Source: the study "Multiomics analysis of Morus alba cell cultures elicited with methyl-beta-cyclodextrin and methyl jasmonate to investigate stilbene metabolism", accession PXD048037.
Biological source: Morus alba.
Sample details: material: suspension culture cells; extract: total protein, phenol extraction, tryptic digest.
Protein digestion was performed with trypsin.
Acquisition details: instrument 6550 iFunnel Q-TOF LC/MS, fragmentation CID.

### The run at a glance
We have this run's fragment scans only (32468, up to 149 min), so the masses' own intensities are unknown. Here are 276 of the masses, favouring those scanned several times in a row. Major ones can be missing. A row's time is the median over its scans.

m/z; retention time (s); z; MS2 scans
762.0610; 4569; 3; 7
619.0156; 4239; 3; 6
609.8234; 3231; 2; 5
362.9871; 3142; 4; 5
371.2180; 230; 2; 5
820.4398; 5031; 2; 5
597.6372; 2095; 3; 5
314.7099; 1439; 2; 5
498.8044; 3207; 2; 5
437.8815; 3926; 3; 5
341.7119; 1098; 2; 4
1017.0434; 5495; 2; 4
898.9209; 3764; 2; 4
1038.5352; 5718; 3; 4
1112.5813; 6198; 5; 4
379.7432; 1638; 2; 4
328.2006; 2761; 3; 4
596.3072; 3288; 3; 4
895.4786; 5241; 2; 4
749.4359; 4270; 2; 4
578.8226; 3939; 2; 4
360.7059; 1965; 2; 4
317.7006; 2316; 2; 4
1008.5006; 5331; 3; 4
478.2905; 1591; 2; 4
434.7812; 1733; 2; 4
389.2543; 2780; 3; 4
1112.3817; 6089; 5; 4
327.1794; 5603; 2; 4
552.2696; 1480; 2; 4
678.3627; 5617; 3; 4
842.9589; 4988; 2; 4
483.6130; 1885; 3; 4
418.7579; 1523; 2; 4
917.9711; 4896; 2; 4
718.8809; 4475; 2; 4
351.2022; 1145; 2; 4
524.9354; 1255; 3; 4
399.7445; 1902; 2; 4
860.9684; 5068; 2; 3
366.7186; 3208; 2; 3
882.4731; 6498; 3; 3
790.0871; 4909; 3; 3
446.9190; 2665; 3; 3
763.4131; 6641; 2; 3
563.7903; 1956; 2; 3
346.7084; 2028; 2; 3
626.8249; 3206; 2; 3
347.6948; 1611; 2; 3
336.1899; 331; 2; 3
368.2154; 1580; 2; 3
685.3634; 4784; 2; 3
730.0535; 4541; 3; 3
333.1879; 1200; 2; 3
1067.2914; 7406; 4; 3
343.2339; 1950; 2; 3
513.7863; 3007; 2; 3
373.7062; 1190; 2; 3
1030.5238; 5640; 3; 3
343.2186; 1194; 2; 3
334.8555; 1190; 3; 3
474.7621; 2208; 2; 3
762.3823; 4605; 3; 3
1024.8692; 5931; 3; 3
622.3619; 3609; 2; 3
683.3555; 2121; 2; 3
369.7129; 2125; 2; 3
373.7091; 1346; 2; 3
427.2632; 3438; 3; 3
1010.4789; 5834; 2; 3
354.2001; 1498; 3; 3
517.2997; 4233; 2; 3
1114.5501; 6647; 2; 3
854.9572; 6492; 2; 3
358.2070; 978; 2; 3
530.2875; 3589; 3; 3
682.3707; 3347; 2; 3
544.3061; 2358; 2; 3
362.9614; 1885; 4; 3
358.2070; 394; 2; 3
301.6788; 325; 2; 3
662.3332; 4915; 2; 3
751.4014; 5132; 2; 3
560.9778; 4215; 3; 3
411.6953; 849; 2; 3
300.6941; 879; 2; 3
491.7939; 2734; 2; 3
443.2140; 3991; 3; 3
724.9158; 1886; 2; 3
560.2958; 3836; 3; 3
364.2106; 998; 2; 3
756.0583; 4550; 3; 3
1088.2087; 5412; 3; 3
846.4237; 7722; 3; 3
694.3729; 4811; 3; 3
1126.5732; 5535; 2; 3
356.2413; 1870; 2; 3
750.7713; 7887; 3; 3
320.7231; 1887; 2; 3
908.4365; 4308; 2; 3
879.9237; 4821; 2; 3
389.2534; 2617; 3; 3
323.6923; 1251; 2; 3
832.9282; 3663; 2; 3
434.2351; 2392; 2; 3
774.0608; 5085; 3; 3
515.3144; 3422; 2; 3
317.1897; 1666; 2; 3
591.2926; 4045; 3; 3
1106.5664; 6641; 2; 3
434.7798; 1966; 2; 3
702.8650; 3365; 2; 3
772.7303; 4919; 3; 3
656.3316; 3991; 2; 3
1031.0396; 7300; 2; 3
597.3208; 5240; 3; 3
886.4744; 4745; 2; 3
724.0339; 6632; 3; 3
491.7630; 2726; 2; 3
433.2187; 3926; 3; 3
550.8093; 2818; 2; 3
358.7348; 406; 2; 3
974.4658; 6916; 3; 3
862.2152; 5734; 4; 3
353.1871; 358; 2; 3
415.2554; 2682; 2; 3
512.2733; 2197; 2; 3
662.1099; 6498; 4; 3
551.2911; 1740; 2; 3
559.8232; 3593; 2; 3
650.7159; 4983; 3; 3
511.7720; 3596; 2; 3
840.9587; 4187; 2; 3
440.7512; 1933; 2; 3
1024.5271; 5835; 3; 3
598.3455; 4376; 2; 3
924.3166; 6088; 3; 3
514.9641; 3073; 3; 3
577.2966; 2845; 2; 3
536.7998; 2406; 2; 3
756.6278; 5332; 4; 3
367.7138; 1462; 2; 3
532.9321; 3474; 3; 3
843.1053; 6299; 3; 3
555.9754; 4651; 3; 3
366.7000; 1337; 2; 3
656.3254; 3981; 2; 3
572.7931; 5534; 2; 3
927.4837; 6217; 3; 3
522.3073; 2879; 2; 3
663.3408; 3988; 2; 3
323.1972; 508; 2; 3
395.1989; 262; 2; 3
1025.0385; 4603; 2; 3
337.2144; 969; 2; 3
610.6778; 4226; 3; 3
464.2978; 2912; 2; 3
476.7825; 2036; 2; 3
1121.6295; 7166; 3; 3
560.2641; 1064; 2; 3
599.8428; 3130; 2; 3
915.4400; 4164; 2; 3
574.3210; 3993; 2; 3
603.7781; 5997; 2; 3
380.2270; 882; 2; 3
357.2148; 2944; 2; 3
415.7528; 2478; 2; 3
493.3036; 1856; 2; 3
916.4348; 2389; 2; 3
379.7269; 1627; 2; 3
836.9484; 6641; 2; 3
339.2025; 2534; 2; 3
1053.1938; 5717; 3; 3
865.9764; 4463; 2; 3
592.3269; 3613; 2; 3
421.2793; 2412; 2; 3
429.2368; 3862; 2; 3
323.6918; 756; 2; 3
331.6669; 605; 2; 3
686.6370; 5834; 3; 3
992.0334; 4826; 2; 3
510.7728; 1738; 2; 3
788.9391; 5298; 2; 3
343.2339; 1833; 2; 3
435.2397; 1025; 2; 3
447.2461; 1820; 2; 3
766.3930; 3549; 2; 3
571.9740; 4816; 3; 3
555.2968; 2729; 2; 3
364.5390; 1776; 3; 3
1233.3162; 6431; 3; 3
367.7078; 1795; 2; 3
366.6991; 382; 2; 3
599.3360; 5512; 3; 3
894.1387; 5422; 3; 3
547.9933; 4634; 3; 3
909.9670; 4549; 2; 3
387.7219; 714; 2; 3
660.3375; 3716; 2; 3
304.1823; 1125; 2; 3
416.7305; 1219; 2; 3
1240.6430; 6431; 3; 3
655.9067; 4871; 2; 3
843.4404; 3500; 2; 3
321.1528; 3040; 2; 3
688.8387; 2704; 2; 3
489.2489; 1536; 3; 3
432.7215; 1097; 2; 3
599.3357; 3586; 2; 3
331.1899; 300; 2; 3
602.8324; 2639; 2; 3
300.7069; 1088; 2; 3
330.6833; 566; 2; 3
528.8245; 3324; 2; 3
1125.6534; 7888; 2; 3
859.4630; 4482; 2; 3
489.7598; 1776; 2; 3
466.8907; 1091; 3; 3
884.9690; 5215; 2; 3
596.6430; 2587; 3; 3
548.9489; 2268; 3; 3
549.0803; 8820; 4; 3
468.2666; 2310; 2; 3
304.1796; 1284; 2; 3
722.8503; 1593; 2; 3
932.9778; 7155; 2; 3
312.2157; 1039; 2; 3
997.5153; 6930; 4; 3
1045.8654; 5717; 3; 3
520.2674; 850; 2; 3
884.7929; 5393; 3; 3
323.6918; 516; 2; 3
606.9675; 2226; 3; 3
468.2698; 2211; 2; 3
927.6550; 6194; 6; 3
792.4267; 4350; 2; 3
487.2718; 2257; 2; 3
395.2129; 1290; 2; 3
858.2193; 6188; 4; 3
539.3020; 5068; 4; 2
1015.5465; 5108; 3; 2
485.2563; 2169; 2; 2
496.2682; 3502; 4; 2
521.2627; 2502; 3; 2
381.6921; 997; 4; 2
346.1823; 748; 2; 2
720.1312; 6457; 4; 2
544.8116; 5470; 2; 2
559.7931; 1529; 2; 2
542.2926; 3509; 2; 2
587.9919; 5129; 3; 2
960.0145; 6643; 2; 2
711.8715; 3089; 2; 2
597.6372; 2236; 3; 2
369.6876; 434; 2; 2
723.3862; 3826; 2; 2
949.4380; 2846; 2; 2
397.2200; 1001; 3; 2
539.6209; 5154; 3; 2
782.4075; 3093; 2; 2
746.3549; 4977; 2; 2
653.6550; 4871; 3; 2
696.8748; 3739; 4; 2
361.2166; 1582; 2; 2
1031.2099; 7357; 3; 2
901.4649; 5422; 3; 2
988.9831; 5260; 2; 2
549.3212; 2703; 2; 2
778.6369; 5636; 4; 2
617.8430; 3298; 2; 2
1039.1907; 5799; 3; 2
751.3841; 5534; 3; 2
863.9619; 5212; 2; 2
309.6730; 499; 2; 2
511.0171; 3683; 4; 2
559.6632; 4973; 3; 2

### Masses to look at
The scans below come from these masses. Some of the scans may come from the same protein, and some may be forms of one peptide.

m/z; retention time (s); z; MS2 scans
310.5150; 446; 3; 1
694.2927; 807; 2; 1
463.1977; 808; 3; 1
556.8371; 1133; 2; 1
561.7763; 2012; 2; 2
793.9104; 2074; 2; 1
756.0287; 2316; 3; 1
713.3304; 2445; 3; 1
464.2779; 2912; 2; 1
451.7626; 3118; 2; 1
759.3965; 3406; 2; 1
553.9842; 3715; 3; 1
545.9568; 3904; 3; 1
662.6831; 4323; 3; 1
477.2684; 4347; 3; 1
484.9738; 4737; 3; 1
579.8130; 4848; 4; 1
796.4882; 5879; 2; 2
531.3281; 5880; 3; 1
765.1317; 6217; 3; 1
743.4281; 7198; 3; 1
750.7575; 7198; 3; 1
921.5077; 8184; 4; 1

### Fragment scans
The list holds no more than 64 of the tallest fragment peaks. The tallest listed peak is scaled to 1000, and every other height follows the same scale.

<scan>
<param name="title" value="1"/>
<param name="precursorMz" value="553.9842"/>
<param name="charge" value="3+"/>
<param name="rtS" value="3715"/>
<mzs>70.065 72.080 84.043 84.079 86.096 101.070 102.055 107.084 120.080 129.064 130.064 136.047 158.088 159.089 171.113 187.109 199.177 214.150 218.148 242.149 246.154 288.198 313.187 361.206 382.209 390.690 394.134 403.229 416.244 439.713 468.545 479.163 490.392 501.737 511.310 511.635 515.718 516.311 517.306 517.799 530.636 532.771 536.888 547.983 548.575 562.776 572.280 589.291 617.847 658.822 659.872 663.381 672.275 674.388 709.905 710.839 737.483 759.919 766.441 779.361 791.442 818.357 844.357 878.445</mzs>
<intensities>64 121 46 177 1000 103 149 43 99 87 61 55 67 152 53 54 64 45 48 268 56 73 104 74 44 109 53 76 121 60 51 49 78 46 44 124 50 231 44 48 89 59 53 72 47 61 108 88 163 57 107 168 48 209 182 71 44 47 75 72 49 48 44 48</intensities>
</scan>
Peptide: AGLALAEHAPSILPATK
Reliability: 90%
Protein: uracil phosphoribosyltransferase (L484_016969, W9QG49, Morus notabilis)
Peak identities:
imm P	70.065
imm E-H2O	84.043
imm K-NH3	84.079
imm L/I	86.096
a_2	101.070
imm E	102.055
b_2	129.064
b_3	242.149
b_4	313.187
b_8++	382.209
y_4	416.244
y_10++	517.799
precursor-H2O+++	547.983
y_12++	617.847
y_13++	674.388
y_14++	709.905
y_15++	766.441
Looks chimeric with: LGEHNIDVLEGNEQFINAAK (4+, m/z 553.53): b_2 171.113, y_2 218.148, y_4 403.229, y_5 516.311, y_6 663.381, y_7 791.442

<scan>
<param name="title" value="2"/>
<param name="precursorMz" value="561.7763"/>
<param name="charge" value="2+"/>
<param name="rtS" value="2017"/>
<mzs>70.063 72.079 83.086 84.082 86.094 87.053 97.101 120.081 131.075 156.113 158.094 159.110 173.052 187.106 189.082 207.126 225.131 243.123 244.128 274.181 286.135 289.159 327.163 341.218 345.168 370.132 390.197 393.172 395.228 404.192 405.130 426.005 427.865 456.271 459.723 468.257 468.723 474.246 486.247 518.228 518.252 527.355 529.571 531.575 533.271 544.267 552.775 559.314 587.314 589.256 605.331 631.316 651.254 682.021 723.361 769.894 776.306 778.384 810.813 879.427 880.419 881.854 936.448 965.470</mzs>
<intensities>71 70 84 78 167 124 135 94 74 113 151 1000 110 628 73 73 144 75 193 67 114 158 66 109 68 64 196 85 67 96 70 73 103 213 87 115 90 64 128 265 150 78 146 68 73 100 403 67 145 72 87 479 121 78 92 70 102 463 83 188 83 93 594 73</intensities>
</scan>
Peptide: SVGTFINDNR
Reliability: 90%
Protein: Mitochondrial acidic protein MAM33 (L484_012583, W9R795, Morus notabilis)
Peak identities:
imm V	72.079
imm L/I	86.094
imm F	120.081
y_1-NH3	158.094
a_2	159.110
b_2	187.106
b_3	244.128
y_2	289.159
b_4-H2O	327.163
y_3	404.192
y_8-H2O++	459.723
y_8++	468.723
y_4	518.228
y_9++	518.252
precursor-H2O++	552.775
b_6-H2O	587.314
b_6	605.331
y_5	631.316
y_6	778.384
y_7	879.427
y_8	936.448

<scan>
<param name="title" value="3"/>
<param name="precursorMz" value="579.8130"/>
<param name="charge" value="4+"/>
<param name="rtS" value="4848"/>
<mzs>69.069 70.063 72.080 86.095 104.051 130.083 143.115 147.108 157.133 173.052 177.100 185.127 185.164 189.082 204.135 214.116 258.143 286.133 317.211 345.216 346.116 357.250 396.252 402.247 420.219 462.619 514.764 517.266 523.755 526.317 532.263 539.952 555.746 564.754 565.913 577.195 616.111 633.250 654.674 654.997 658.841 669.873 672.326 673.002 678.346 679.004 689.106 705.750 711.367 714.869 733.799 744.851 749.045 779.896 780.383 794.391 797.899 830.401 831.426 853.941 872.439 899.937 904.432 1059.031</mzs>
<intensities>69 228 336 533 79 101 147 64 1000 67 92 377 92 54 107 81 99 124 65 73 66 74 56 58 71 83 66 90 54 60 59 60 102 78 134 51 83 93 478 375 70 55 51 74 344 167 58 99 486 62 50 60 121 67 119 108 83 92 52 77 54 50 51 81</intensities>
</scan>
Peptide: unknown

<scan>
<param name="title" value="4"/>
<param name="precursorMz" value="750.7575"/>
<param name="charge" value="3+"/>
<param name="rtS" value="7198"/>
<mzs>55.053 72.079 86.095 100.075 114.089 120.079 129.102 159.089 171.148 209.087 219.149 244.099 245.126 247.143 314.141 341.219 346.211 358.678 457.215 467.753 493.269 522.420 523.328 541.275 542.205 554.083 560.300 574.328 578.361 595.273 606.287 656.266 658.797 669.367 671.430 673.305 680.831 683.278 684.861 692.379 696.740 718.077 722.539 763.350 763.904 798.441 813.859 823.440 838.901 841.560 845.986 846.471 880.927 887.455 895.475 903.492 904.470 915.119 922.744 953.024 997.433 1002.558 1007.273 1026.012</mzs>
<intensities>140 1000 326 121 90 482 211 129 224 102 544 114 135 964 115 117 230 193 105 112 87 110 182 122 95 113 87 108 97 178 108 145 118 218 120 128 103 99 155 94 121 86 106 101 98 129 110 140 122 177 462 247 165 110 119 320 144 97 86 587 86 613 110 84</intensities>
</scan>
Peptide: none found

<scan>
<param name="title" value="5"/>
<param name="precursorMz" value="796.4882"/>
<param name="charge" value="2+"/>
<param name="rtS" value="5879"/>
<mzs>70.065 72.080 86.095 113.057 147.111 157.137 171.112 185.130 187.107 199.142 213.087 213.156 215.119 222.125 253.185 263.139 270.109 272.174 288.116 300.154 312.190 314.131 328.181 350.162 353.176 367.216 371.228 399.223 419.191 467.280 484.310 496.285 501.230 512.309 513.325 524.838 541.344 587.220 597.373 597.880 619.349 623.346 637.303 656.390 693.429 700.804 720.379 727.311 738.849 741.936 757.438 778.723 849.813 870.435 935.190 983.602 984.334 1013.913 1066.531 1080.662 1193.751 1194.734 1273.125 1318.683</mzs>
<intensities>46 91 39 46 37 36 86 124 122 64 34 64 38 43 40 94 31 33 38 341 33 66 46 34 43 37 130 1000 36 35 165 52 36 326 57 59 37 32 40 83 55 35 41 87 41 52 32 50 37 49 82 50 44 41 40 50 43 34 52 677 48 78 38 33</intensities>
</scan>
Peptide: AIDVIPLLTPAVLEK
Reliability: 99%
Protein: Probable voltage-gated potassium channel subunit beta (L484_017907, W9R938, Morus notabilis)
Peak identities:
imm P	70.065
imm V	72.080
imm L/I	86.095
y_1	147.111
internal-AV	171.112
b_2	185.130
b_3	300.154
internal-LTP	312.190
y_3-H2O	371.228
b_4	399.223
a_5	484.310
b_5	512.309
y_5-H2O	541.344
y_11++	597.373
y_6	656.390
y_7	757.438
y_9	983.602
y_10	1080.662
y_11	1193.751

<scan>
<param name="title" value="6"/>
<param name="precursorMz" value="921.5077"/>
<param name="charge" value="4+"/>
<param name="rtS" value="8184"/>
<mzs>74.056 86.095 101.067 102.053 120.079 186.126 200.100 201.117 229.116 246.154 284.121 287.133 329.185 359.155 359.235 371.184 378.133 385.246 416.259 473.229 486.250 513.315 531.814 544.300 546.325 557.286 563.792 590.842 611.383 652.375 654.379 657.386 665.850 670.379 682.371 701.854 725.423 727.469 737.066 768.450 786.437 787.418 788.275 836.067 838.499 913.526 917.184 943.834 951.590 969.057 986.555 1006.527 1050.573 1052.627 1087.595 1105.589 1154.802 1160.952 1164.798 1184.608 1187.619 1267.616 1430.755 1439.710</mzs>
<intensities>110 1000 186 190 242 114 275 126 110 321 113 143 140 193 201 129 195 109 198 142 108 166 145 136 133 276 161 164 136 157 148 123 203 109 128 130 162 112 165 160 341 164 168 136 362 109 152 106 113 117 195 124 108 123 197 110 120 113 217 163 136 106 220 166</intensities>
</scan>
Peptide: no confident match

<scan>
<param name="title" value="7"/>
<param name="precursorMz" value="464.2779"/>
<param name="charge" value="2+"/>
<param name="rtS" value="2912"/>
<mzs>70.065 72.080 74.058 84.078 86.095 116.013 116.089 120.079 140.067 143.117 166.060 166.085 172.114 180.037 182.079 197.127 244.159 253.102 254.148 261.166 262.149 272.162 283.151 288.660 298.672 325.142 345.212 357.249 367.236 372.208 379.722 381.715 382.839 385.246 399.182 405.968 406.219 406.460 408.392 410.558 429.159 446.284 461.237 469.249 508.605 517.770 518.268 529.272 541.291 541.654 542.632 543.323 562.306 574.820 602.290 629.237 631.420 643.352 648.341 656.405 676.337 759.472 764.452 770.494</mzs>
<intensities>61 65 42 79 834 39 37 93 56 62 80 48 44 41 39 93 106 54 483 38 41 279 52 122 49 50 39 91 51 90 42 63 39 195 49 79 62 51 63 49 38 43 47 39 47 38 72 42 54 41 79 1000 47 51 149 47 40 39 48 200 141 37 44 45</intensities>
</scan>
Peptide: not identified

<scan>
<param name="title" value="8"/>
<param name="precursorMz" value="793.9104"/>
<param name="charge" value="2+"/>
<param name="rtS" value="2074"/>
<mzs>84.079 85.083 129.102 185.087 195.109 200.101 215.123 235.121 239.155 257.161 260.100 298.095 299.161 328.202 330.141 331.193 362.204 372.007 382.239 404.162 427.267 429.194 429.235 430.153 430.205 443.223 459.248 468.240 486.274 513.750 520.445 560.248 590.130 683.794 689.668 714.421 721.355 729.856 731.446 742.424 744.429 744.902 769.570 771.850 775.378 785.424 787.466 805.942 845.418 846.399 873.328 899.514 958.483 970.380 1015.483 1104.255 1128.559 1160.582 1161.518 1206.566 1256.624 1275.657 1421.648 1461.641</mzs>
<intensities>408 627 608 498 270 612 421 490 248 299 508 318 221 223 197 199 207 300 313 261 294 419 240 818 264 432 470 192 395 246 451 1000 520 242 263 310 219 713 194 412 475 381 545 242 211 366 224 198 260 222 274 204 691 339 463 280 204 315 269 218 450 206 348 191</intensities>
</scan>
Peptide: KQAVMAIGVDDQPSK
Reliability: 99%
Protein: D-3-phosphoglycerate dehydrogenase (L484_027470, W9RY65, Morus notabilis)
Peak identities:
imm K-NH3	84.079
y_1-H2O	129.102
b_2-H2O	239.155
b_2	257.161
b_3	328.202
y_3	331.193
b_4	427.267
y_4	459.248
y_14-NH3++	721.355
y_14++	729.856
b_7	742.424
y_9	958.483
b_11	1128.559
y_11	1160.582
b_12	1256.624

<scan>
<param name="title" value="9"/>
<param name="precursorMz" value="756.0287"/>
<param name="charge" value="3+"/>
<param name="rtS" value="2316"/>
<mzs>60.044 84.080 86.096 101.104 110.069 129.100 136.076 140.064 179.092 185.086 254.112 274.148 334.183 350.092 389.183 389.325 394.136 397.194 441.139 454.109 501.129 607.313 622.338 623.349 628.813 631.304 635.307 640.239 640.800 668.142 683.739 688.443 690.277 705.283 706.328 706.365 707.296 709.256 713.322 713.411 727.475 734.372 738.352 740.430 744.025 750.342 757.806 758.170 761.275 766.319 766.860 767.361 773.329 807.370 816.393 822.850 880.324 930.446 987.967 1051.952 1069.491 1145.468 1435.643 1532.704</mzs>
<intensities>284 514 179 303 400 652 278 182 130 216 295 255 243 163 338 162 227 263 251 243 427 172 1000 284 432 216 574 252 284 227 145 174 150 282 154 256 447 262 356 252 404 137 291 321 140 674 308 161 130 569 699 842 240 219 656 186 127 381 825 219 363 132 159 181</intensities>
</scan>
Peptide: not identified

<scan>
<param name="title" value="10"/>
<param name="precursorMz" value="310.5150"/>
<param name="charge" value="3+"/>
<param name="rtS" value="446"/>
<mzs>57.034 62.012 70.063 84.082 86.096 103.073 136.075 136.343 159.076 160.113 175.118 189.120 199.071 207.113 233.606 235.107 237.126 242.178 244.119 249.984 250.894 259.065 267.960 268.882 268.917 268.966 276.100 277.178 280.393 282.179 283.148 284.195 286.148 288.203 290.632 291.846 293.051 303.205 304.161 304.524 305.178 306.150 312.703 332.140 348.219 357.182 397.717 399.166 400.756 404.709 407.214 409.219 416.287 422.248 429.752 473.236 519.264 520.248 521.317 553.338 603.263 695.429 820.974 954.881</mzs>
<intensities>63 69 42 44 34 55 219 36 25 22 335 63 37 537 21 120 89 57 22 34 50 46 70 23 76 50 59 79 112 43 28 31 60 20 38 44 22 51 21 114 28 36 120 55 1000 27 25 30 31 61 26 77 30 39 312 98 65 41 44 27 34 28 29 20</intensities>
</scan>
Peptide: AYAAHLKR
Reliability: 99%
Protein: 40S ribosomal protein S19-1 (L484_021008, W9QIN8, Morus notabilis)
Peak identities:
imm K-NH3	84.082
imm L/I	86.096
imm Y	136.075
y_1	175.118
a_2	207.113
b_2	235.107
y_4++	277.178
b_3	306.150
y_5++	312.703
y_6++	348.219
y_7++	429.752
y_6	695.429

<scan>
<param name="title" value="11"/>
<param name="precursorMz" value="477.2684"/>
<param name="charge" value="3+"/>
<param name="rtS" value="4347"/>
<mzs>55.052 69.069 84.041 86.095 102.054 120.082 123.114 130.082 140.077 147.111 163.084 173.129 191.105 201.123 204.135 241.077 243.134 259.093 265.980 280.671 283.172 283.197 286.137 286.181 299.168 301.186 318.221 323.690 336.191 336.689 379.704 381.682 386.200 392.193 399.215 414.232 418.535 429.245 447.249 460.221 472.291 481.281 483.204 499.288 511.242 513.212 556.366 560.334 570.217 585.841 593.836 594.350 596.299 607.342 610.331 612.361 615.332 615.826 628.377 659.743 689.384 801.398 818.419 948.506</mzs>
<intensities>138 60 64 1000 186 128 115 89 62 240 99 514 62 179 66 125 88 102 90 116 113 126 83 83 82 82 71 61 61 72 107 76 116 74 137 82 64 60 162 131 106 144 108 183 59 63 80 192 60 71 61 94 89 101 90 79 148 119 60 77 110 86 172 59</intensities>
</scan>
Peptide: TVQGLIEELEK(+43.01)K
Reliability: 90%
Protein: RuBisCO large subunit-binding protein subunit alpha (L484_007494, W9SAI5, Morus notabilis)
Peak identities:
imm L/I	86.095
imm E	102.054
y_1-NH3	130.082
y_1	147.111
a_2	173.129
b_2	201.123
internal-IE	243.134
y_4++	280.671
internal-QGL	299.168
a_3	301.186
y_5-H2O++	336.191
b_4	386.200
internal-LEK(+43.01)	414.232
y_3-H2O	429.245
y_3	447.249
b_5-H2O	481.281
b_5	499.288
y_4	560.334
b_6-H2O	594.350
b_6	612.361
y_10++	615.332
y_5	689.384
y_6-NH3	801.398
y_6	818.419

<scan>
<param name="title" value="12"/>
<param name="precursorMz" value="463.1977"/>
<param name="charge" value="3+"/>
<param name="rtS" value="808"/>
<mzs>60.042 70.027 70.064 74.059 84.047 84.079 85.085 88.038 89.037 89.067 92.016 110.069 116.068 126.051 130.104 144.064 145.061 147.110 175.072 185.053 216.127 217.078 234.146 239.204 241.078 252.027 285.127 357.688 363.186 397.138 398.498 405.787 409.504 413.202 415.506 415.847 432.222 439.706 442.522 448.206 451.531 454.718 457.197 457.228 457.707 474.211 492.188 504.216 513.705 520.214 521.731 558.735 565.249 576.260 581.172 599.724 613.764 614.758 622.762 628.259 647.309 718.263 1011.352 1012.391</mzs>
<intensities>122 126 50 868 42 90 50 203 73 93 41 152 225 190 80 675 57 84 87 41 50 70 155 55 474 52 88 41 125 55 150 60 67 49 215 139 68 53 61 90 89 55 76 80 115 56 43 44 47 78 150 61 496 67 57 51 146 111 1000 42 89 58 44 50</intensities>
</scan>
Peptide: (+42.01)-TDSEEHHFESK
Reliability: 98%
Protein: Eukaryotic translation initiation factor 5A (L484_015229, W9S2P4, Morus notabilis)
Peak identities:
y_1++	74.059
imm K-NH3	84.079
imm D	88.038
imm H	110.069
a_1	116.068
b_1	144.064
y_1	147.110
y_2	234.146
b_2-H2O	241.078
y_3	363.186
y_10+++	415.506
y_7-H2O++	448.206
precursor-H2O+++	457.197
y_8++	521.731
y_9++	565.249
y_10-H2O++	613.764
y_10++	622.762
y_5	647.309

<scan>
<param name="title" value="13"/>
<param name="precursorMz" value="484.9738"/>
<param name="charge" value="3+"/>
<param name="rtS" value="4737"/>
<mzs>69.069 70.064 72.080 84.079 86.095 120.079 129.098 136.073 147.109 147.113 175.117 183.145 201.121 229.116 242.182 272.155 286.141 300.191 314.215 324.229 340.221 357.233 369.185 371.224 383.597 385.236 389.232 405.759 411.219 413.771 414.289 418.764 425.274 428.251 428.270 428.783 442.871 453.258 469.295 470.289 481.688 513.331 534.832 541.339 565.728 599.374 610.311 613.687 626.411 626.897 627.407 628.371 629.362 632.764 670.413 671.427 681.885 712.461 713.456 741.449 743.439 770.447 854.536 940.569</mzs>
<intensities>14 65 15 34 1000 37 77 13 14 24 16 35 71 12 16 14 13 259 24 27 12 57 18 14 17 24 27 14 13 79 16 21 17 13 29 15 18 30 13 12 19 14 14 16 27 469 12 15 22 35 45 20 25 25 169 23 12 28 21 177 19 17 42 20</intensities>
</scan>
Peptide: ISAIKDIIPLLEK
Reliability: 99%
Protein: RuBisCO large subunit-binding protein subunit alpha (L484_007494, W9SAI5, Morus notabilis)
Peak identities:
imm P	70.064
imm K-NH3	84.079
imm L/I	86.095
y_1	147.113
b_2	201.121
internal-DI	229.116
y_5++	300.191
internal-IIP	324.229
b_7++	371.224
y_3	389.232
b_8-H2O++	418.764
internal-AIKD	428.251
b_5	513.331
y_9++	534.832
y_5	599.374
y_11++	626.897
b_6	628.371
y_12++	670.413
y_6	712.461
a_7	713.456
b_7	741.449
b_8	854.536
y_8	940.569

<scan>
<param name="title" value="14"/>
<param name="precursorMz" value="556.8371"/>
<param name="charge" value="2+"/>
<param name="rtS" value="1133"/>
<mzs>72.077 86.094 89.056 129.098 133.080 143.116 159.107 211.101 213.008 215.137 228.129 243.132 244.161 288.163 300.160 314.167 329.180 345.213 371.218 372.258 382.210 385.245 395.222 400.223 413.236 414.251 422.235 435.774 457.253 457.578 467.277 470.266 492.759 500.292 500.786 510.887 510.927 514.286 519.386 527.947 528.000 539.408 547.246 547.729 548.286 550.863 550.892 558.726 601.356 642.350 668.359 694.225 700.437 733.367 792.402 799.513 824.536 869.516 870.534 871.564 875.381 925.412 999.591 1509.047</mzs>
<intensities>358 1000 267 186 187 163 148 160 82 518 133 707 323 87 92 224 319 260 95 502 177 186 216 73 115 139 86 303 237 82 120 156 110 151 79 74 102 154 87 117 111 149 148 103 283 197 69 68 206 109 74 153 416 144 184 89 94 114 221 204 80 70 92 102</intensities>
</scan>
Peptide: IEAVVQTKPK
Reliability: 99%
Protein: Probable voltage-gated potassium channel subunit beta (L484_017907, W9R938, Morus notabilis)
Peak identities:
imm L/I	86.094
a_2	215.137
b_2	243.132
y_2	244.161
b_3	314.167
internal-VQT	329.180
y_3	372.258
a_4	385.245
b_4-H2O	395.222
b_4	413.236
y_8++	435.774
y_9++	500.292
y_5	601.356
y_6	700.437
y_7	799.513
b_8	869.516
y_8	870.534
y_9	999.591

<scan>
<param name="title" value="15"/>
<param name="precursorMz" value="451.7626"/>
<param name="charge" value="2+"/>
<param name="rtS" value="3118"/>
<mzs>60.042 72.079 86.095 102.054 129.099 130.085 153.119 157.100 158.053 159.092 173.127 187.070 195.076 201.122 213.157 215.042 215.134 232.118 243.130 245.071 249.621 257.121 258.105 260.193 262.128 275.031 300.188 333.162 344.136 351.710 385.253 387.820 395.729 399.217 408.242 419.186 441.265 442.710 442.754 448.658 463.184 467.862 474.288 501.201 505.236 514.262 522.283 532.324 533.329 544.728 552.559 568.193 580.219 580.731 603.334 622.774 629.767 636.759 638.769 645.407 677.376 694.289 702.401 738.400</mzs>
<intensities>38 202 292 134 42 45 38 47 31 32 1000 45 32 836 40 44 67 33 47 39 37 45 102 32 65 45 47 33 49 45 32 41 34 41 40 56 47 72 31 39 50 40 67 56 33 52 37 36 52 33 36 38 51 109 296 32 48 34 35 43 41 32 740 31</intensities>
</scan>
Peptide: SLVEDVLK
Reliability: 95%
Protein: Probable voltage-gated potassium channel subunit beta (L484_017907, W9R938, Morus notabilis)
Peak identities:
imm V	72.079
imm L/I	86.095
imm E	102.054
y_1-NH3	130.085
a_2	173.127
b_2	201.122
internal-LV	213.157
y_2	260.193
b_3	300.188
y_6++	351.710
y_7++	408.242
precursor-H2O++	442.754
y_4	474.288
y_5	603.334
y_6	702.401
b_7-H2O	738.400

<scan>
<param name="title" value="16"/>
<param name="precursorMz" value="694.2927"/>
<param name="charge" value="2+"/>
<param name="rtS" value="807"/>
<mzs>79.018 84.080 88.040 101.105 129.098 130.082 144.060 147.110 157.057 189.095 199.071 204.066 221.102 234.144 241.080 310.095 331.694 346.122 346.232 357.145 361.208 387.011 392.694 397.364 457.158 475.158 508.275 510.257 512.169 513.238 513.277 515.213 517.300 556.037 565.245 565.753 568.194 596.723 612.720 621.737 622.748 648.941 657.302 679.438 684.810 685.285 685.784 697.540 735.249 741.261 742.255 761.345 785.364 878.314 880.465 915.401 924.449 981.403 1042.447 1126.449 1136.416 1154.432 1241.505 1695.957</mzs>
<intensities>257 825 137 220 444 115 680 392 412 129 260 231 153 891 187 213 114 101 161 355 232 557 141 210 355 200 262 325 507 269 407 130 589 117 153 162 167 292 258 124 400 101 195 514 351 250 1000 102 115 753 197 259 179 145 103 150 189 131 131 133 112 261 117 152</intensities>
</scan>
The same neutral mass as scan 12, in a different charge state and at about the same time. The peaks in common include that scan's y_1, y_2, y_9++ and y_10++.
Peptide: (+42.01)-TDSEEHHFESK
Reliability: 99%
Protein: Eukaryotic translation initiation factor 5A (L484_015229, W9S2P4, Morus notabilis)
Peak identities:
imm K-NH3	84.080
y_1	147.110
y_2	234.144
b_2-H2O	241.080
b_3	346.122
y_6++	392.694
b_4-H2O	457.158
b_4	475.158
y_4	510.257
y_9++	565.245
y_10++	622.748
precursor-H2O++	685.285
precursor-NH3++	685.784
b_6	741.261
b_7	878.314
y_8	1042.447
b_9-H2O	1136.416
b_9	1154.432

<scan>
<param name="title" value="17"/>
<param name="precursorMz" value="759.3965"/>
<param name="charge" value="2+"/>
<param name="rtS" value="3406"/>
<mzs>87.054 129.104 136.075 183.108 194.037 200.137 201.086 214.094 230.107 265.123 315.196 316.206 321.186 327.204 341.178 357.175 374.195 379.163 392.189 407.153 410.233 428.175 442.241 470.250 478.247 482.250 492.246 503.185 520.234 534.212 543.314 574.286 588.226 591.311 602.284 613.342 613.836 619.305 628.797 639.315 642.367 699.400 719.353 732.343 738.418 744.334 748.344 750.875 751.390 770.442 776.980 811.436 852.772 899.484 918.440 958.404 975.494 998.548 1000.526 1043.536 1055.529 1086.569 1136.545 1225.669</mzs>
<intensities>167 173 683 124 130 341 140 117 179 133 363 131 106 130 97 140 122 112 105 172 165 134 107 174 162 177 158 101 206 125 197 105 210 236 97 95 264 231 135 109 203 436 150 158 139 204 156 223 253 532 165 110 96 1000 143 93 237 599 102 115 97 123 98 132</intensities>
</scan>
Peptide: YENLVEAGVIDPAK
Reliability: 99%
Protein: RuBisCO large subunit-binding protein subunit alpha (L484_007494, W9SAI5, Morus notabilis)
Peak identities:
imm N	87.054
imm Y	136.075
y_2-H2O	200.137
internal-EA	201.086
a_2	265.123
internal-ENL	357.175
a_3	379.163
b_3	407.153
a_4	492.246
b_4	520.234
y_5	543.314
a_5	591.311
b_5-NH3	602.284
y_12++	613.342
b_5	619.305
y_7	699.400
b_6	748.344
precursor-NH3++	750.875
y_8	770.442
y_9	899.484
b_9	975.494
y_10	998.548
y_12	1225.669

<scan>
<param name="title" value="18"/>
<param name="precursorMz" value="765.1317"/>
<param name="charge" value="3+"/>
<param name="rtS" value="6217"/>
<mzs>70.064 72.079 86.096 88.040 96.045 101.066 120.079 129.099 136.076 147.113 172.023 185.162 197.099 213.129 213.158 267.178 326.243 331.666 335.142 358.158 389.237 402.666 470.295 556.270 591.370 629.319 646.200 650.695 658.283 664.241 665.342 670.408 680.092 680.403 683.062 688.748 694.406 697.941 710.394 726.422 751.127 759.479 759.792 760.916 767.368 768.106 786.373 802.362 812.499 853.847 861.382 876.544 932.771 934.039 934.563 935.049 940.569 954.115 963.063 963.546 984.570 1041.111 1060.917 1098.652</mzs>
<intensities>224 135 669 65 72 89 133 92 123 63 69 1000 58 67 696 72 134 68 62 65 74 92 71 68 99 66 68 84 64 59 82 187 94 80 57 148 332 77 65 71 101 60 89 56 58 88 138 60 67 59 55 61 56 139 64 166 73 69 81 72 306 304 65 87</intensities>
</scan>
Compared with scan 13, this peptide measures about 840.47 Da heavier. Shared peaks include scan 13's y_1, y_3, y_8 and y_12++.
Peptide: VLITDQK(+43.01)ISAIKDIIPLLEK
Reliability: 90%
Protein: RuBisCO large subunit-binding protein subunit alpha (L484_007494, W9SAI5, Morus notabilis)
Peak identities:
imm P	70.064
imm V	72.079
imm L/I	86.096
imm D	88.040
y_1	147.113
a_2	185.162
b_2	213.158
b_3	326.243
y_3	389.237
internal-IKDI	470.295
y_10++	591.370
y_12++	670.408
y_18+++	694.406
y_14++	812.499
y_15++	876.544
y_16++	934.039
y_8	940.569
y_17++	984.570
y_18++	1041.111

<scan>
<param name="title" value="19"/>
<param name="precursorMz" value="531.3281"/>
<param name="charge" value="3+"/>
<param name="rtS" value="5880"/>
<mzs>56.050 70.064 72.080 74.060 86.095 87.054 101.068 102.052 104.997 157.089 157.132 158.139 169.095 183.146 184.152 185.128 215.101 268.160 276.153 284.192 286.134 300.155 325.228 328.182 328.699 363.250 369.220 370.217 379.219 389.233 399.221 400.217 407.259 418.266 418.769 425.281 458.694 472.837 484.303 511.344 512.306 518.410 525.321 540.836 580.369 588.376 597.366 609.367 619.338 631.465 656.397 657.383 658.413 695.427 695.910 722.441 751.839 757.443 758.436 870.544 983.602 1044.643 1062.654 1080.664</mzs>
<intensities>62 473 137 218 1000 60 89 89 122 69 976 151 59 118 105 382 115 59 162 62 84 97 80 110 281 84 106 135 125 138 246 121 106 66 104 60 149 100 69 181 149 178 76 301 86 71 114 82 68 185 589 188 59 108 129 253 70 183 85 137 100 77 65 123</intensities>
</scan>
Same neutral mass as scan 5, at another charge and at about the same time. The peaks in common include scan 5's b_2, b_3, b_4, b_5, y_6, y_7, y_9 and y_10.
Peptide: AIDVIPLLTPAVLEK
Reliability: 99%
Protein: Probable voltage-gated potassium channel subunit beta (L484_017907, W9R938, Morus notabilis)
Peak identities:
imm P	70.064
imm V	72.080
y_1++	74.060
imm L/I	86.095
a_2	157.132
internal-PA	169.095
b_2	185.128
internal-DV	215.101
y_2	276.153
b_3	300.155
y_6++	328.699
y_7-H2O++	370.217
y_7++	379.219
y_3	389.233
b_4	399.221
b_5	512.306
precursor-H2O+++	525.321
y_10++	540.836
y_11-H2O++	588.376
b_6	609.367
y_6	656.397
y_13-H2O++	695.427
y_13-NH3++	695.910
b_7	722.441
y_7	757.443
y_8	870.544
y_9	983.602
y_10-H2O	1062.654
y_10	1080.664

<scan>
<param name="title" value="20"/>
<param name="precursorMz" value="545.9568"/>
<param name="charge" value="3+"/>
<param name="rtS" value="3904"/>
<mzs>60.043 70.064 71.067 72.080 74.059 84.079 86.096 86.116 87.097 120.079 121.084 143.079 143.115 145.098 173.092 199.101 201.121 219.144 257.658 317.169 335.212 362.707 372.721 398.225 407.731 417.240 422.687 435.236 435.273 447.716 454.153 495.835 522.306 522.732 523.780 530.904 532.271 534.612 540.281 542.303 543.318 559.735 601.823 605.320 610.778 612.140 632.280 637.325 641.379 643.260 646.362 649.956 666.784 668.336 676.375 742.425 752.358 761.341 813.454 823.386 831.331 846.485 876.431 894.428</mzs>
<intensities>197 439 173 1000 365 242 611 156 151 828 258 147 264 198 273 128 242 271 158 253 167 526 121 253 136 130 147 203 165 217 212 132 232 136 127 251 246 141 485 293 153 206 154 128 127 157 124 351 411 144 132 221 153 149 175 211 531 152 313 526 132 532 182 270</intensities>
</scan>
Peptide: KNWIVTAADDSFIR
Reliability: 99%
Protein: Beta'-coat protein (L484_019430, W9S4T4, Morus notabilis)
Peak identities:
imm V	72.080
imm T	74.059
imm K-NH3	84.079
imm L/I	86.096
imm F	120.079
internal-AA	143.079
internal-TA-CO	145.098
internal-TA	173.092
internal-VT	201.121
b_6-H2O++	362.707
b_7-H2O++	398.225
y_3	435.273
y_8++	447.716
y_4	522.306
precursor-NH3+++	540.281
b_4	542.303
y_5	637.325
b_5	641.379
b_6	742.425
y_6	752.358
b_7	813.454
y_7	823.386
y_8-H2O	876.431
y_8	894.428

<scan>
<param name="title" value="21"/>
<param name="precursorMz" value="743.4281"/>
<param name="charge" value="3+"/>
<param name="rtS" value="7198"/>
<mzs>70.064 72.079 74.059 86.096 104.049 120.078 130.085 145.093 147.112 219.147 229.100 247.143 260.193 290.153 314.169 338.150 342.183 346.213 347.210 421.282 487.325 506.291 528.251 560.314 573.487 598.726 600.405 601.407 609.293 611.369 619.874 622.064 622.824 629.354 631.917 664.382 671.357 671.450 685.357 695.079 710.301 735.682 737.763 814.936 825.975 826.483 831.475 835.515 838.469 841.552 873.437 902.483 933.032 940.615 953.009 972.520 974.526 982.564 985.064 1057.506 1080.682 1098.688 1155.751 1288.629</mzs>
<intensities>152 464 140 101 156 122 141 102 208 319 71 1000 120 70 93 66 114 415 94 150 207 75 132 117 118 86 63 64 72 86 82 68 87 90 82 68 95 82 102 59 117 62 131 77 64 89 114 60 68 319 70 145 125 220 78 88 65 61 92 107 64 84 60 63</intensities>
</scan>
Peptide: VFVVDPMLATGGTVVAALNLIK
Reliability: 99%
Protein: uracil phosphoribosyltransferase (L484_016969, W9QG49, Morus notabilis)
Peak identities:
imm P	70.064
imm V	72.079
y_1++	74.059
imm L/I	86.096
imm F	120.078
y_1-NH3	130.085
y_1	147.112
a_2	219.147
internal-PM	229.100
b_2	247.143
y_2	260.193
internal-VVD	314.169
internal-PML	342.183
b_3	346.213
y_8++	421.282
y_4	487.325
b_5	560.314
y_5	600.405
y_13-H2O++	619.874
y_6	671.450
precursor-NH3+++	737.763
y_17-H2O++	825.975
y_17-NH3++	826.483
y_8	841.552
y_19-H2O++	933.032
y_9	940.615
b_9	972.520
y_20-H2O++	982.564
y_11-H2O	1080.682
y_11	1098.688

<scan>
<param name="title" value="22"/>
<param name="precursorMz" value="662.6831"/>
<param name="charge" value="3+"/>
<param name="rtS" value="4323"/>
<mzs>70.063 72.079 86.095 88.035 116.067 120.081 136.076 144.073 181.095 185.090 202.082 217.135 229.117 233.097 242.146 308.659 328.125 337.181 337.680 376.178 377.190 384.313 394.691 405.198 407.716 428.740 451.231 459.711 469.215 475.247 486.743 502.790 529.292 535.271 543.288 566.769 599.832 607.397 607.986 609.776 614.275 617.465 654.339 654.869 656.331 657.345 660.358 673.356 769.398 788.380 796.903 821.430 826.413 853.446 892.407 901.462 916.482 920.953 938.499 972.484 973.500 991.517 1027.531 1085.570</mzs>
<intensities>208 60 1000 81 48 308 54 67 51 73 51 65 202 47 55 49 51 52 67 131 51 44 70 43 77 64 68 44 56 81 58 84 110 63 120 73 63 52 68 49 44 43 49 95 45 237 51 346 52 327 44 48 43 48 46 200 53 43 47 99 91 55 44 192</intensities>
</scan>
Peptide: FPGLHVYTGIIDPTVNDK
Reliability: 90%
Protein: uracil phosphoribosyltransferase (L484_016969, W9QG49, Morus notabilis)
Peak identities:
imm P	70.063
imm V	72.079
imm L/I	86.095
imm F	120.081
imm Y	136.076
a_2	217.135
internal-ID	229.117
y_6++	337.181
y_3	376.178
y_7++	394.691
b_7++	407.716
y_8++	451.231
y_4	475.247
b_9++	486.743
b_10++	543.288
b_11++	599.832
y_6-NH3	656.331
b_12++	657.345
y_6	673.356
y_7	788.380
y_8	901.462
b_9	972.484
b_10	1085.570

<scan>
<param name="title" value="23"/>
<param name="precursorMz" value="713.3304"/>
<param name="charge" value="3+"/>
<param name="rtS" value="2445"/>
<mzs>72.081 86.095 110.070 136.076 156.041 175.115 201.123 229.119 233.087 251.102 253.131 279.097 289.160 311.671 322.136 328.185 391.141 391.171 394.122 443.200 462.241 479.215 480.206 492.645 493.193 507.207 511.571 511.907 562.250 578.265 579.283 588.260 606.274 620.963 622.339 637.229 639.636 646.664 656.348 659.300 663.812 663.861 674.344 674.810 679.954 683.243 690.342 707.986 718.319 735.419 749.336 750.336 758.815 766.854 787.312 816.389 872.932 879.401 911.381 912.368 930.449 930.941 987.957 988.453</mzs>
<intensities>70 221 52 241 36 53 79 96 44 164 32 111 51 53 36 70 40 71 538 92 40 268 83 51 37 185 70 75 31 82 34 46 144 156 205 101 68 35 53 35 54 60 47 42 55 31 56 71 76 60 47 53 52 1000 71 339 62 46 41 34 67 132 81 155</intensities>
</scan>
Peptide: none found

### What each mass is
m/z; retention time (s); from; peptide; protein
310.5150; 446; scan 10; AYAAHLKR; 40S ribosomal protein S19-1 (W9QIN8)
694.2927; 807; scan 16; (+42.01)-TDSEEHHFESK; Eukaryotic translation initiation factor 5A (W9S2P4)
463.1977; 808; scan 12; (+42.01)-TDSEEHHFESK; Eukaryotic translation initiation factor 5A (W9S2P4)
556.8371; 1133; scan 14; IEAVVQTKPK; Probable voltage-gated potassium channel subunit beta (W9R938)
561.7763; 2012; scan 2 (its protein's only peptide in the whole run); SVGTFINDNR; Mitochondrial acidic protein MAM33 (W9R795) (rests on one peptide)
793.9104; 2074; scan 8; KQAVMAIGVDDQPSK; D-3-phosphoglycerate dehydrogenase (W9RY65)
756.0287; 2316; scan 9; no label; -
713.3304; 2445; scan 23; no label; -
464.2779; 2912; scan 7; no label; -
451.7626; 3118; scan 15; SLVEDVLK; Probable voltage-gated potassium channel subunit beta (W9R938)
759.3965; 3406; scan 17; YENLVEAGVIDPAK; RuBisCO large subunit-binding protein subunit alpha (W9SAI5)
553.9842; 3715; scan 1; AGLALAEHAPSILPATK; uracil phosphoribosyltransferase (W9QG49)
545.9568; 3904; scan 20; KNWIVTAADDSFIR; Beta'-coat protein (W9S4T4)
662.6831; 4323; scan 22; FPGLHVYTGIIDPTVNDK; uracil phosphoribosyltransferase (W9QG49)
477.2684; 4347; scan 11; TVQGLIEELEK(+43.01)K; RuBisCO large subunit-binding protein subunit alpha (W9SAI5)
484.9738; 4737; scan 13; ISAIKDIIPLLEK; RuBisCO large subunit-binding protein subunit alpha (W9SAI5)
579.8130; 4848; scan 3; no label; -
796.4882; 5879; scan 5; AIDVIPLLTPAVLEK; Probable voltage-gated potassium channel subunit beta (W9R938)
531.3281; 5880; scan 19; AIDVIPLLTPAVLEK; Probable voltage-gated potassium channel subunit beta (W9R938)
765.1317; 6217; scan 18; VLITDQK(+43.01)ISAIKDIIPLLEK; RuBisCO large subunit-binding protein subunit alpha (W9SAI5)
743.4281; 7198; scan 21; VFVVDPMLATGGTVVAALNLIK; uracil phosphoribosyltransferase (W9QG49)
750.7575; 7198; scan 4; no label; -
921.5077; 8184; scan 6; no label; -

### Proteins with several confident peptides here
- Scans 1, 21 and 22: 3 peptides of uracil phosphoribosyltransferase (L484_016969, W9QG49, Morus notabilis). These scans cover residues 161-177, 209-230 and 258-275 of its 292 residues.
- Scans 5, 14, 15 and 19: 3 peptides of Probable voltage-gated potassium channel subunit beta (L484_017907, W9R938, Morus notabilis). These scans cover residues 242-249 and 298-322 of its 399 residues.
- Scans 11, 13, 17 and 18: 4 peptides of RuBisCO large subunit-binding protein subunit alpha (L484_007494, W9SAI5, Morus notabilis). These scans cover residues 166-177, 263-282 and 530-543 of its 585 residues.